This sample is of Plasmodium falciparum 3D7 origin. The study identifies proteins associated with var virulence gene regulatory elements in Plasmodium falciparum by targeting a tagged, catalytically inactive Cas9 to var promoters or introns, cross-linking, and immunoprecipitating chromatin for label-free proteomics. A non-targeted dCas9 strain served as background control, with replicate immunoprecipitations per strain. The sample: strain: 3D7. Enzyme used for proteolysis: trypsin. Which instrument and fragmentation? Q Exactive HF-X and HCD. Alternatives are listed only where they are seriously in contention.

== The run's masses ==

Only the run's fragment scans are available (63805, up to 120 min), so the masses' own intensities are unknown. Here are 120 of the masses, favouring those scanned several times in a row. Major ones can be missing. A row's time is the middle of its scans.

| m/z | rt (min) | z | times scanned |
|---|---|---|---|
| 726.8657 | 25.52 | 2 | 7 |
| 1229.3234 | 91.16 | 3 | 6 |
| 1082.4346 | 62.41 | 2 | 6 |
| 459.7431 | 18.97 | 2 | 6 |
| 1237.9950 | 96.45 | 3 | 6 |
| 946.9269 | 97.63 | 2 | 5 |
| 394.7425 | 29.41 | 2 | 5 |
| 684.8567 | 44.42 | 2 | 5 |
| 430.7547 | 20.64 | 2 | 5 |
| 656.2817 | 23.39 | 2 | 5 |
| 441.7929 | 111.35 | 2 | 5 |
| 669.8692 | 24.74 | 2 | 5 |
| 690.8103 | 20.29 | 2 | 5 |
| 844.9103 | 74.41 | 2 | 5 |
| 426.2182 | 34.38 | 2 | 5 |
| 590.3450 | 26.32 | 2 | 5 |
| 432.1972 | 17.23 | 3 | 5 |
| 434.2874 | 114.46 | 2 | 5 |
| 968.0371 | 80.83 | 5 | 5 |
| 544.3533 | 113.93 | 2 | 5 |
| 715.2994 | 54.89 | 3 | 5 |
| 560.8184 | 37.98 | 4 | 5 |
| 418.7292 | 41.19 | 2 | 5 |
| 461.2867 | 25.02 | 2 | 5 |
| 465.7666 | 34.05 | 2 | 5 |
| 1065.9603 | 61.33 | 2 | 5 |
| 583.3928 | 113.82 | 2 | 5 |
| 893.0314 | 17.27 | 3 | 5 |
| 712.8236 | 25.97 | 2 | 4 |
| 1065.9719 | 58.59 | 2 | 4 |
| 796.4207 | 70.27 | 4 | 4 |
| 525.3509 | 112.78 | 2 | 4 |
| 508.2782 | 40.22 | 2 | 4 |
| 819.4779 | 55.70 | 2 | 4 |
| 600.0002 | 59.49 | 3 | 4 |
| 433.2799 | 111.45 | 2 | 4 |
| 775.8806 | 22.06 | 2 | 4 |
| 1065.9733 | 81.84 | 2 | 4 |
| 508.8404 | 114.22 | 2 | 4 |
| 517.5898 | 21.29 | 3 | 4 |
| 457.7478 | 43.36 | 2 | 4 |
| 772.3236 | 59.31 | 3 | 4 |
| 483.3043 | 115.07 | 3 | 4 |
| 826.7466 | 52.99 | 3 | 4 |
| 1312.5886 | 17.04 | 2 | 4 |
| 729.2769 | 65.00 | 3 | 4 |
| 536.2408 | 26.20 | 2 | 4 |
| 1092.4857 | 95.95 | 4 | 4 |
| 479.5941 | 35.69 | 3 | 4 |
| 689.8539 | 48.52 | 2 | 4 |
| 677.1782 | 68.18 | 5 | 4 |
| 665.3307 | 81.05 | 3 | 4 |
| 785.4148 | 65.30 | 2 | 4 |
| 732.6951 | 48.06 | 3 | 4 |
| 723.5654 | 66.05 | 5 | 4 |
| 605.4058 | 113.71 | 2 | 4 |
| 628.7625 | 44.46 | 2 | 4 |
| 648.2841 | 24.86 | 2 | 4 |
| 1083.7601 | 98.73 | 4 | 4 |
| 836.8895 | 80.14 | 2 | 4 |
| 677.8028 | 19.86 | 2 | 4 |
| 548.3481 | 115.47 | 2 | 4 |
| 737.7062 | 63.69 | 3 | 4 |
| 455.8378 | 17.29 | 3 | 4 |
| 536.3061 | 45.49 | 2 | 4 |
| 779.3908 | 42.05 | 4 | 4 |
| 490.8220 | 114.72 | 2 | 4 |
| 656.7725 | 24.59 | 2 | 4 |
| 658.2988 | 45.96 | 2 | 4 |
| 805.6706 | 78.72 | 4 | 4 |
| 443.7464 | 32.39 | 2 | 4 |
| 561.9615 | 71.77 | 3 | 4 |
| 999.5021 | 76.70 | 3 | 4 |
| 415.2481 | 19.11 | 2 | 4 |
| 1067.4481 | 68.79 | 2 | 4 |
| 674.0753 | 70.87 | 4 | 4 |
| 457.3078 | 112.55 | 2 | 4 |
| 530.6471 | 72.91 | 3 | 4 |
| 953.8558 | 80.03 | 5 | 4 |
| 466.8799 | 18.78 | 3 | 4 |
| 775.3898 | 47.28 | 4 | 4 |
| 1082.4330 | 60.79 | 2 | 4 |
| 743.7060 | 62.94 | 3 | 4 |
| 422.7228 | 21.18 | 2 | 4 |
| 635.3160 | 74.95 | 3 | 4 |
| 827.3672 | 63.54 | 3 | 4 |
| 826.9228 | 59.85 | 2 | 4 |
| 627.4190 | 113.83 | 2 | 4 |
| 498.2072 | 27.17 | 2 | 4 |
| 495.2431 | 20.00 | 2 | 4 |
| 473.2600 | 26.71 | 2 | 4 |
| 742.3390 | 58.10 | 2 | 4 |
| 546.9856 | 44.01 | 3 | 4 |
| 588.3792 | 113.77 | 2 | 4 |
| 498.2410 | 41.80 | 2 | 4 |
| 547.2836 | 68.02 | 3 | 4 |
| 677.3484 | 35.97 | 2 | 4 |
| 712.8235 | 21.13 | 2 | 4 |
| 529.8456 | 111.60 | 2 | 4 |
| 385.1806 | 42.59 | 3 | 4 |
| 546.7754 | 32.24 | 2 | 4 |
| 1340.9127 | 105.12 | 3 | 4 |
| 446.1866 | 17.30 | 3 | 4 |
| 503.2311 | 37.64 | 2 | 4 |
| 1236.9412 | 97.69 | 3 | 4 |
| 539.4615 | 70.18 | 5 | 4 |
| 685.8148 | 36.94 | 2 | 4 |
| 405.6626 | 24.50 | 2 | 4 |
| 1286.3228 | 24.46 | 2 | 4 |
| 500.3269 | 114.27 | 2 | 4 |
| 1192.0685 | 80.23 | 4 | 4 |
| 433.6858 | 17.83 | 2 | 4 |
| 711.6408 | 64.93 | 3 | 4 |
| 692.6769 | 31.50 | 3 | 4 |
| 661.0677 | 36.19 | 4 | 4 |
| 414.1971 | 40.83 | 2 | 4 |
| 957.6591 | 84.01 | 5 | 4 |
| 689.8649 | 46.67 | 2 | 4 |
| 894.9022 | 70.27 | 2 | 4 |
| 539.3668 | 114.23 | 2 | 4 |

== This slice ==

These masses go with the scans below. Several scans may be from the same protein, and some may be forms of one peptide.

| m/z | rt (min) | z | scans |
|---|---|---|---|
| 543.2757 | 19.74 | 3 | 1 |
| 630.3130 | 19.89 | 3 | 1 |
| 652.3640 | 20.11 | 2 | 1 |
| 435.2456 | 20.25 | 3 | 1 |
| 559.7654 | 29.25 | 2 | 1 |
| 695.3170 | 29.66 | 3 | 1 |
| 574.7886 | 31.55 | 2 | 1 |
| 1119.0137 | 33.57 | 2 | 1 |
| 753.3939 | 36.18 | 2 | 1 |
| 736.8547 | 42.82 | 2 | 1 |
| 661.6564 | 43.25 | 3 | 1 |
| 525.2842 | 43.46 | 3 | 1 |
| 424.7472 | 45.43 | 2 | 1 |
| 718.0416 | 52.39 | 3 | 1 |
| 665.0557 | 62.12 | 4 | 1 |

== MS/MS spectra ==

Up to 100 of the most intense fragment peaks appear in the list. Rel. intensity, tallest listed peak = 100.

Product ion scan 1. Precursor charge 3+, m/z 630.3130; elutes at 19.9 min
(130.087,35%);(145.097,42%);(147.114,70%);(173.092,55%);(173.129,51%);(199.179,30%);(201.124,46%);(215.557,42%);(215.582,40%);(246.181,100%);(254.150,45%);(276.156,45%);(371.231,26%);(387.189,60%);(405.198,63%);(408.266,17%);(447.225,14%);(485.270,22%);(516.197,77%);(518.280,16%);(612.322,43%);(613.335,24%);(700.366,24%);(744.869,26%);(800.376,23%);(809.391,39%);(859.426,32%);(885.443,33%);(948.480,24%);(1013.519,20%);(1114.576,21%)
Best candidate: ATVEDSTATKGQHTTDVK
Posterior probability: 99%
Lower-ranked matches: -
Protein: Uncharacterized protein (PF3D7_1036900, A0A143ZYL5)
Matched peaks: y1 (147.114); y2 (246.181); y6 (700.366); y8 (885.443); y9 (1013.519); y10 (1114.576); y14^2 (744.869); y15^2 (809.391); b2 (173.092); y1-NH3 (130.087); y15-H2O^2 (800.376); b3-H2O (254.150); a2 (145.097); int TV-CO (173.129); int TV (201.124)

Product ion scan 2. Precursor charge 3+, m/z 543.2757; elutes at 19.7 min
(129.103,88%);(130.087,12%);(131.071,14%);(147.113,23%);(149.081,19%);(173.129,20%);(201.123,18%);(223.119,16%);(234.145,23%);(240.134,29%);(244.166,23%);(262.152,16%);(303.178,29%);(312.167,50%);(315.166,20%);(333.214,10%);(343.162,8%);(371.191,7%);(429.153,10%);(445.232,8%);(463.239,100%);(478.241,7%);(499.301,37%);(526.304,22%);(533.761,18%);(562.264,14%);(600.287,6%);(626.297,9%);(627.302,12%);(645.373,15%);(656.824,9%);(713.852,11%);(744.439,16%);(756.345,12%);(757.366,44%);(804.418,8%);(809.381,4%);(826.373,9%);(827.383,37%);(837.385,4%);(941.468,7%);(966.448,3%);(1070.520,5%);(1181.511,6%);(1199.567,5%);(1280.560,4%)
Best candidate: ISNLEEHNKNDVSK isolated at M+1
Posterior probability: 99%
Lower-ranked matches: -
Protein: Uncharacterized protein (PF3D7_1036900, A0A143ZYL5)
Matched peaks: y1 (147.113); y2 (234.145); y3 (333.214); y7 (804.418); y9 (1070.520); y10 (1199.567); y10^2 (600.287); y11^2 (656.824); y12^2 (713.852); y13^2 (757.366); b2 (201.123); b3 (315.166); y1-H2O (129.103); y1-NH3 (130.087); a2 (173.129)

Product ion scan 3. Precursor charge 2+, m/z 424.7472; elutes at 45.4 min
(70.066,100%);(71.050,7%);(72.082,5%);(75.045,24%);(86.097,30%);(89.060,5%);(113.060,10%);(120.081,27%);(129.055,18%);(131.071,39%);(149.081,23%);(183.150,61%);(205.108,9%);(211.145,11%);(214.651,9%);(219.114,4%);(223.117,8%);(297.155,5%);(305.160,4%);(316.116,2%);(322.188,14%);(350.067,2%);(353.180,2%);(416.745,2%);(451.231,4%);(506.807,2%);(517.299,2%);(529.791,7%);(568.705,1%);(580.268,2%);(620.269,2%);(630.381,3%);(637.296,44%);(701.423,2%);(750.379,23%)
Best candidate: FAELLQK
Posterior probability: 85%
Lower-ranked matches: -
Protein: EMP1 protein (A0A5P1A234)
Matched peaks: y5 (630.381); y6 (701.423); b2 (219.114); immonium L/I (86.097); immonium F (120.081)

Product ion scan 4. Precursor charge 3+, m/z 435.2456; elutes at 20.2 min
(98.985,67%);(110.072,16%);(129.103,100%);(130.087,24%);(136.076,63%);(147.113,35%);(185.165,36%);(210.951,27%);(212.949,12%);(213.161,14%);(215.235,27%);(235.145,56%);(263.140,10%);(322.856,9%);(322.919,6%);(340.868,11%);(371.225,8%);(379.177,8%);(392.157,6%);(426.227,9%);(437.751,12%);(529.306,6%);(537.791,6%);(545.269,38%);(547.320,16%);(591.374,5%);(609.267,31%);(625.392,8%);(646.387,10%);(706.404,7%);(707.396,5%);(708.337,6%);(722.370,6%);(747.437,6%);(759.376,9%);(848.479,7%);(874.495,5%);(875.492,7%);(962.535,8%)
Best candidate: VIENTTVGTNKK
Posterior probability: 99%
Lower-ranked matches: -
Protein: Uncharacterized protein (PF3D7_1036900, A0A143ZYL5)
Matched peaks: y1 (147.113); y5 (547.320); y6 (646.387); y7 (747.437); y8 (848.479); y9 (962.535); b2 (213.161); y1-H2O (129.103); y1-NH3 (130.087); y5-H2O (529.306); a2 (185.165)

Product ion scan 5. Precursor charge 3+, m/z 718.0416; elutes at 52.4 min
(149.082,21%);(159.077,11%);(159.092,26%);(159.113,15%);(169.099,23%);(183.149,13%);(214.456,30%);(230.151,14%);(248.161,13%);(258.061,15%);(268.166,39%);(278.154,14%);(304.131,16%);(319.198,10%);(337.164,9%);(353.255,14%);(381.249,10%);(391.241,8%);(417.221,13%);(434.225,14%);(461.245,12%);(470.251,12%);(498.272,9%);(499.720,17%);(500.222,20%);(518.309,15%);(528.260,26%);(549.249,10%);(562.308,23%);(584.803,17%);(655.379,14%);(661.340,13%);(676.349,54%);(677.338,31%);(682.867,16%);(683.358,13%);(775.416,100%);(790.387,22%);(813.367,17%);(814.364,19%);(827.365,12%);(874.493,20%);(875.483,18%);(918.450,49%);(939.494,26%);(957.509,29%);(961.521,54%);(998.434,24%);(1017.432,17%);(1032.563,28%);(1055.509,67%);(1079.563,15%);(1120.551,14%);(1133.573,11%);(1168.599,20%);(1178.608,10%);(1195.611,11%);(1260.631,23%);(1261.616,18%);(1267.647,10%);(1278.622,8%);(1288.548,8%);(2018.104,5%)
Best candidate: KTPTNINTSYASVVNGNIMK
Posterior probability: 99%
Lower-ranked matches: -
Protein: Uncharacterized protein (PF3D7_1036900, A0A143ZYL5)
Matched peaks: y2 (278.154); y3 (391.241); y5 (562.308); y6 (676.349); y7 (775.416); y8 (874.493); y9 (961.521); y10 (1032.563); y11 (1195.611); b2 (230.151); b6 (655.379); b9 (957.509); b10 (1120.551); b12 (1278.622); y11-NH3 (1178.608); y13-H2O^2 (683.358); b9-H2O (939.494); b9-H2O^2 (470.251); b12-H2O (1260.631); b12-NH3 (1261.616)

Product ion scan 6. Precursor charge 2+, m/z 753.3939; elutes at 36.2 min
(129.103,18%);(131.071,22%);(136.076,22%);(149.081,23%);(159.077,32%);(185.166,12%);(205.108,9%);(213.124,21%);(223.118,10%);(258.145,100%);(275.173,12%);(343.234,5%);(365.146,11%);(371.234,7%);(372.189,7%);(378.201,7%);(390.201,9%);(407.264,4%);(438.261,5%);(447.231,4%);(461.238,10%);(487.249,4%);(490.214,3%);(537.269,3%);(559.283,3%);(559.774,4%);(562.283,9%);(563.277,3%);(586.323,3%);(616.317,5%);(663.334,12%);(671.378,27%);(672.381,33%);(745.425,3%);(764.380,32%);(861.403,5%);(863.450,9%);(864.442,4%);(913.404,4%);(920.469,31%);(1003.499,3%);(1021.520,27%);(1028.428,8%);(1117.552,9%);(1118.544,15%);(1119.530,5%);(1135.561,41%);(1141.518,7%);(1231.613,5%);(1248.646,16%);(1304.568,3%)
Best candidate: SAVINTGVTTTADQK
Posterior probability: 99%
Lower-ranked matches: -
Protein: Uncharacterized protein (PF3D7_1036900, A0A143ZYL5)
Matched peaks: y2 (275.173); y3 (390.201); y4 (461.238); y5 (562.283); y6 (663.334); y7 (764.380); y8 (863.450); y9 (920.469); y10 (1021.520); y11 (1135.561); y12 (1248.646); b2 (159.077); b3 (258.145); b4 (371.234); b6 (586.323); b13 (1231.613); y1-H2O (129.103); y3-H2O (372.189); y10-H2O (1003.499); y11-H2O (1117.552); y11-NH3 (1118.544); y11-H2O^2 (559.283); y11-NH3^2 (559.774); y12-NH3^2 (616.317); a4 (343.234)

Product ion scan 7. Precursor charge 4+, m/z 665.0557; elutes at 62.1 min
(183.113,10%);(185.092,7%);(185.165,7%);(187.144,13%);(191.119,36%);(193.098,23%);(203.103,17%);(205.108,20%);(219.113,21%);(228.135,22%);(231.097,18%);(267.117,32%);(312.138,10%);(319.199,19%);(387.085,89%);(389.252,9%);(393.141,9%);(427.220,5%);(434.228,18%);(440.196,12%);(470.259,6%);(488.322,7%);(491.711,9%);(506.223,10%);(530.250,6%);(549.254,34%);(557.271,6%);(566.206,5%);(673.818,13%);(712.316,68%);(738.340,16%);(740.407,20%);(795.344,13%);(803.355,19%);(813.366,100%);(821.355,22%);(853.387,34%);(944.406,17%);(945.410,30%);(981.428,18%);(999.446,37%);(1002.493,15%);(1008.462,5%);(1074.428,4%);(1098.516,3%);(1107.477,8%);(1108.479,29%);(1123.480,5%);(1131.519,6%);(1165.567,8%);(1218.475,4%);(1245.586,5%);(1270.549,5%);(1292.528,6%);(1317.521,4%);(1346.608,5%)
Best candidate: LNYDMTTITEETNEFDHDVNKK
Posterior probability: 90%
Lower-ranked matches: -
Protein: Uncharacterized protein (PF3D7_1036900, A0A143ZYL5)
Matched peaks: y3 (389.252); y4 (488.322); y6 (740.407); y8 (1002.493); y10 (1245.586); y11 (1346.608); y11^2 (673.818); y12^2 (738.340); y14^2 (853.387); b2 (228.135); b4 (506.223); y9-H2O^2 (557.271); b7-H2O (821.355)

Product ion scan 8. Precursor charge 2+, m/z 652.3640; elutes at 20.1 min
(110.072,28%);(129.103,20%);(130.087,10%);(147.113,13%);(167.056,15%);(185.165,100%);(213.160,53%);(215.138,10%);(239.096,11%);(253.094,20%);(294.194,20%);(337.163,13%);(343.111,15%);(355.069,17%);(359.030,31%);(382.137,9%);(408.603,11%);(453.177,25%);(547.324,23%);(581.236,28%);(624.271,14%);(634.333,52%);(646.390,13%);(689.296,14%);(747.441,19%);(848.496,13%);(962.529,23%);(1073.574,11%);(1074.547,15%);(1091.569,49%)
Same neutral mass as scan 4, in a different charge state and at about the same time. The peaks in common include scan 4's b2, y1, y5, y6, y7, y8 and y9.
Best candidate: VIENTTVGTNKK
Posterior probability: 99%
Lower-ranked matches: -
Protein: Uncharacterized protein (PF3D7_1036900, A0A143ZYL5)
Matched peaks: y1 (147.113); y5 (547.324); y6 (646.390); y7 (747.441); y8 (848.496); y9 (962.529); y10 (1091.569); b2 (213.160); y1-H2O (129.103); y1-NH3 (130.087); y10-H2O (1073.574); y10-NH3 (1074.547); a2 (185.165)

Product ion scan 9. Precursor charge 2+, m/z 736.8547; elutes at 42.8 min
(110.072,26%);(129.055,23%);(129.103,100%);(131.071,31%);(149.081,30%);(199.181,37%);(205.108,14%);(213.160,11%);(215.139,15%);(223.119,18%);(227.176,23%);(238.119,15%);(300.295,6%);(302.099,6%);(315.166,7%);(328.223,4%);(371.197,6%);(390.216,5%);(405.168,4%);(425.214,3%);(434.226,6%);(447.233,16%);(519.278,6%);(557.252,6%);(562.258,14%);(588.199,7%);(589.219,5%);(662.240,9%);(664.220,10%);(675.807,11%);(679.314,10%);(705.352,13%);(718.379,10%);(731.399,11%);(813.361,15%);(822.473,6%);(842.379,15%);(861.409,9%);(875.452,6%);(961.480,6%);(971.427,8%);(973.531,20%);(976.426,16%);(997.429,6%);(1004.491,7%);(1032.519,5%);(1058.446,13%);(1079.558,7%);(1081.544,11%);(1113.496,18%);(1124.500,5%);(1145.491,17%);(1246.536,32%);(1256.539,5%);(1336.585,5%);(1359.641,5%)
Best candidate: ILTSSEYTQMSGR
Posterior probability: 99%
Lower-ranked matches: -
Protein: Helicase SKI2W, putative (PF3D7_0909900, Q8I353)
Matched peaks: y6 (679.314); y7 (842.379); y8 (971.427); y9 (1058.446); y10 (1145.491); y11 (1246.536); y12 (1359.641); b2 (227.176); b3 (328.223); a2 (199.181)

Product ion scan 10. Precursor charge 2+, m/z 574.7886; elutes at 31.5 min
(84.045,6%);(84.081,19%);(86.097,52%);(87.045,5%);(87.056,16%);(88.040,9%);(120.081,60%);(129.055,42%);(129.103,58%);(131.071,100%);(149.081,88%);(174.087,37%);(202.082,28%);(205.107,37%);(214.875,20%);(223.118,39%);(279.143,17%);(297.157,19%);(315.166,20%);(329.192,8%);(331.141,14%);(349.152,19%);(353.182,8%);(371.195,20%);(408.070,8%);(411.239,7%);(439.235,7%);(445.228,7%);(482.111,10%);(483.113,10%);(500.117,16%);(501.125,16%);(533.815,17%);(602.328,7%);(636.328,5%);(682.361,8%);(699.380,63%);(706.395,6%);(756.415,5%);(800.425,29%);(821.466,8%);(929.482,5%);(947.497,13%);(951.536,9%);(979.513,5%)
Best candidate: NSFTPNNLNK
Posterior probability: 90%
Lower-ranked matches: -
Protein: Uncharacterized protein (PF3D7_1036900, A0A143ZYL5)
Matched peaks: y5 (602.328); y6 (699.380); y7 (800.425); y8 (947.497); b2 (202.082); b3 (349.152); y1-H2O (129.103); y6-NH3 (682.361); y8-H2O (929.482); b3-H2O (331.141); a1 (87.056); a2 (174.087); immonium K-NH3 (84.081); immonium L/I (86.097); immonium F (120.081)

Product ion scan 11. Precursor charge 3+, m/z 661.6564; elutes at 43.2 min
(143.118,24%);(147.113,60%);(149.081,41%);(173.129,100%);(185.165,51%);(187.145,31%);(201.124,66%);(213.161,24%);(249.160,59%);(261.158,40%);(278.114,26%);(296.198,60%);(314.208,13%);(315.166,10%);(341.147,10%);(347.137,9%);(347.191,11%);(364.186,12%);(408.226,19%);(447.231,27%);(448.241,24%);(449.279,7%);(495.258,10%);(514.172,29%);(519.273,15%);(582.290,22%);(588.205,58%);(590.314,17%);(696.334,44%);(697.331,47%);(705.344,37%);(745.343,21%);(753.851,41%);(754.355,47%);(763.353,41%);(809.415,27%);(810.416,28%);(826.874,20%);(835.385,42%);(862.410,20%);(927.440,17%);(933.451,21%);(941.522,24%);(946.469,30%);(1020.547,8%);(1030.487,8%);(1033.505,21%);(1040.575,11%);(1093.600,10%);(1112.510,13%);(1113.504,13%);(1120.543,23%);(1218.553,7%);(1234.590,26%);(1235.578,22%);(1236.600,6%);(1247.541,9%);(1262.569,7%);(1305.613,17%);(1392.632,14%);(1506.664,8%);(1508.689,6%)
Best candidate: LSLYNSANSSHINSSFNK
Posterior probability: 99%
Lower-ranked matches: -
Protein: Uncharacterized protein (PF3D7_1036900, A0A143ZYL5)
Matched peaks: y1 (147.113); y2 (261.158); y3 (408.226); y4 (495.258); y5 (582.290); y6 (696.334); y7 (809.415); y8 (946.469); y9 (1033.505); y10 (1120.543); y11 (1234.590); y12 (1305.613); y14^2 (753.851); y15^2 (835.385); b2 (201.124); b3 (314.208); y14-NH3^2 (745.343); y15-NH3^2 (826.874); b3-H2O (296.198); a2 (173.129); int YN (278.114); int INS (315.166); int SLY (364.186); y14^2 isotope (754.355); y7 isotope (810.416)

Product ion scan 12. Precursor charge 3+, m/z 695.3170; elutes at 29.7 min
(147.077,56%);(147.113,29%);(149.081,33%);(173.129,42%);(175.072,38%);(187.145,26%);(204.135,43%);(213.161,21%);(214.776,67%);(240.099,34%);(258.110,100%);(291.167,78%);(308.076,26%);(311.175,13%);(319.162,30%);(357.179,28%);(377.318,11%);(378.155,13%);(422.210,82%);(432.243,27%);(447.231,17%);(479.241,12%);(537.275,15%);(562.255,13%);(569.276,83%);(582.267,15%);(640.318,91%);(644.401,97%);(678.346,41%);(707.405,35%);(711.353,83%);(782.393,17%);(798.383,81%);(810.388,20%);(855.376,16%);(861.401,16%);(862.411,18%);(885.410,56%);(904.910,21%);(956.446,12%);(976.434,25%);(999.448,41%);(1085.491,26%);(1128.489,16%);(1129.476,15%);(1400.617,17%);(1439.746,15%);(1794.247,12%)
Best candidate: SSTVATHGSQENSSAAFMSGK
Posterior probability: 99%
Lower-ranked matches: -
Protein: Uncharacterized protein (PF3D7_1036900, A0A143ZYL5)
Matched peaks: y1 (147.113); y2 (204.135); y3 (291.167); y4 (422.210); y5 (569.276); y6 (640.318); y7 (711.353); y8 (798.383); y9 (885.410); y10 (999.448); y11 (1128.489); y14 (1400.617); y17^2 (855.376); y18^2 (904.910); b2 (175.072); b10 (956.446); b11 (1085.491); b3-H2O (258.110); b4-H2O (357.179); a2 (147.077)

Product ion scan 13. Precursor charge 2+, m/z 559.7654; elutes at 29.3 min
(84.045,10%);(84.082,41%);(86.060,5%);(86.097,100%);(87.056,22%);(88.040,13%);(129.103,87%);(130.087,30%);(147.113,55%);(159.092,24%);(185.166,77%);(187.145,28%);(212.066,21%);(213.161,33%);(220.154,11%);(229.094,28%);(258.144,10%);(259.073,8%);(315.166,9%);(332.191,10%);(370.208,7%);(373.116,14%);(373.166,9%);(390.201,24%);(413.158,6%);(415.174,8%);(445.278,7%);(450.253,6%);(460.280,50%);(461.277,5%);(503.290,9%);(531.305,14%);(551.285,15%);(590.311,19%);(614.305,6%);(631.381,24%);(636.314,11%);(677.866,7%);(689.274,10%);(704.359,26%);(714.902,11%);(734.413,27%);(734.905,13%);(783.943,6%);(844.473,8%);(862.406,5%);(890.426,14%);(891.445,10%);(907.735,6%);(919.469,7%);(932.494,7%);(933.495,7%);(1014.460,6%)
Best candidate: NNWNSINEK
Posterior probability: 99%
Lower-ranked matches: -
Protein: Uncharacterized protein (PF3D7_1036900, A0A143ZYL5)
Matched peaks: y1 (147.113); y3 (390.201); y4 (503.290); y5 (590.311); y6 (704.359); y7 (890.426); b2 (229.094); b3 (415.174); y1-H2O (129.103); y1-NH3 (130.087); y2-H2O (258.144); y3-NH3 (373.166); b2-NH3 (212.066); a1 (87.056); int NSI (315.166); immonium E-H2O (84.045); immonium K-NH3 (84.082); immonium L/I (86.097); immonium W (159.092)

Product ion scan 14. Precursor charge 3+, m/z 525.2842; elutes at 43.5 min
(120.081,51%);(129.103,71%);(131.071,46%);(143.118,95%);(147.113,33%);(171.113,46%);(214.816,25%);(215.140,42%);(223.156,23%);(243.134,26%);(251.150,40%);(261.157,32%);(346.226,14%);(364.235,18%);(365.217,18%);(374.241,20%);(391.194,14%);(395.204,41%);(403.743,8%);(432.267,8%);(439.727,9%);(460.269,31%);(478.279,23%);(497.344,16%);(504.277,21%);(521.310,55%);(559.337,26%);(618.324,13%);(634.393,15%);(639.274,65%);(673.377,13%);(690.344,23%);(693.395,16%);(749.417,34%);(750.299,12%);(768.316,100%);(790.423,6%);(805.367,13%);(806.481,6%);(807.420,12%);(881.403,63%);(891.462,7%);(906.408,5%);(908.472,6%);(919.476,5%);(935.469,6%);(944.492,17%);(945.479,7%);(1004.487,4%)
Best candidate: HLLNTSTNTAFLNK
Posterior probability: 99%
Lower-ranked matches: -
Protein: Uncharacterized protein (PF3D7_1036900, A0A143ZYL5)
Matched peaks: y1 (147.113); y2 (261.157); y3 (374.241); y4 (521.310); y6 (693.395); b2 (251.150); b3 (364.235); b4 (478.279); y1-H2O (129.103); y8-NH3 (891.462); b3-H2O (346.226); b4-H2O (460.269); a2 (223.156); immonium F (120.081)

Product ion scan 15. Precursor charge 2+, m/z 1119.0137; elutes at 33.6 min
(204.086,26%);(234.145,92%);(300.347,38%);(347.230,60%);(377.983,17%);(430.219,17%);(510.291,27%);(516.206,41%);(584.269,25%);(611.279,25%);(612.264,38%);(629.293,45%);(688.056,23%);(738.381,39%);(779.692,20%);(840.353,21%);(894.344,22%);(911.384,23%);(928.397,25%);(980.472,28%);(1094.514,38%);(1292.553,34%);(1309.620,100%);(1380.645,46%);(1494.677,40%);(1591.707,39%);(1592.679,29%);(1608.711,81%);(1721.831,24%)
Best candidate: ADTNNINNASQNNQNNYISK
Posterior probability: 99%
Lower-ranked matches: -
Protein: Uncharacterized protein (PF3D7_1036900, A0A143ZYL5)
Matched peaks: y2 (234.145); y3 (347.230); y4 (510.291); y6 (738.381); y8 (980.472); y9 (1094.514); y11 (1309.620); y12 (1380.645); y13 (1494.677); y14 (1608.711); y15 (1721.831); b5 (516.206); b6 (629.293); b9 (928.397); y14-NH3 (1591.707); b6-H2O (611.279); b6-NH3 (612.264); b8-NH3 (840.353); b9-NH3 (911.384)

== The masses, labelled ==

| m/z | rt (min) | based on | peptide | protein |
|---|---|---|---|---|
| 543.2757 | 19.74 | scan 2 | ISNLEEHNKNDVSK isolated at M+1 | Uncharacterized protein (A0A143ZYL5) |
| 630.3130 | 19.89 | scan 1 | ATVEDSTATKGQHTTDVK | Uncharacterized protein (A0A143ZYL5) |
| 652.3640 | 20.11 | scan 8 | VIENTTVGTNKK | Uncharacterized protein (A0A143ZYL5) |
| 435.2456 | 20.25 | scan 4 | VIENTTVGTNKK | Uncharacterized protein (A0A143ZYL5) |
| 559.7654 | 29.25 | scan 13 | NNWNSINEK | Uncharacterized protein (A0A143ZYL5) |
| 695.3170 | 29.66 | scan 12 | SSTVATHGSQENSSAAFMSGK | Uncharacterized protein (A0A143ZYL5) |
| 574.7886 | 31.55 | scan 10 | NSFTPNNLNK | Uncharacterized protein (A0A143ZYL5) |
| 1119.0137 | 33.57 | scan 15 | ADTNNINNASQNNQNNYISK | Uncharacterized protein (A0A143ZYL5) |
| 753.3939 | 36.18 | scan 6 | SAVINTGVTTTADQK | Uncharacterized protein (A0A143ZYL5) |
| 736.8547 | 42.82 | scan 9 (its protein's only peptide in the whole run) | ILTSSEYTQMSGR | Helicase SKI2W, putative (Q8I353) (rests on one peptide) |
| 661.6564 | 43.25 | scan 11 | LSLYNSANSSHINSSFNK | Uncharacterized protein (A0A143ZYL5) |
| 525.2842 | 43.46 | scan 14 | HLLNTSTNTAFLNK | Uncharacterized protein (A0A143ZYL5) |
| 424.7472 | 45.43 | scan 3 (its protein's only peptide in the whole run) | FAELLQK | EMP1 protein (A0A5P1A234) (rests on one peptide) |
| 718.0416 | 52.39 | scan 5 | KTPTNINTSYASVVNGNIMK | Uncharacterized protein (A0A143ZYL5) |
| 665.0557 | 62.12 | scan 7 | LNYDMTTITEETNEFDHDVNKK | Uncharacterized protein (A0A143ZYL5) |

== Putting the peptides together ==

- Scans 1, 2, 4, 5, 6, 7, 8, 10, 11, 12, 13, 14 and 15: 12 peptides of Uncharacterized protein (PF3D7_1036900, A0A143ZYL5). These scans cover residues 113-122, 160-174, 478-495, 533-600, 719-736, 1064-1098, 1509-1528 and 1581-1589 of its 1681 residues.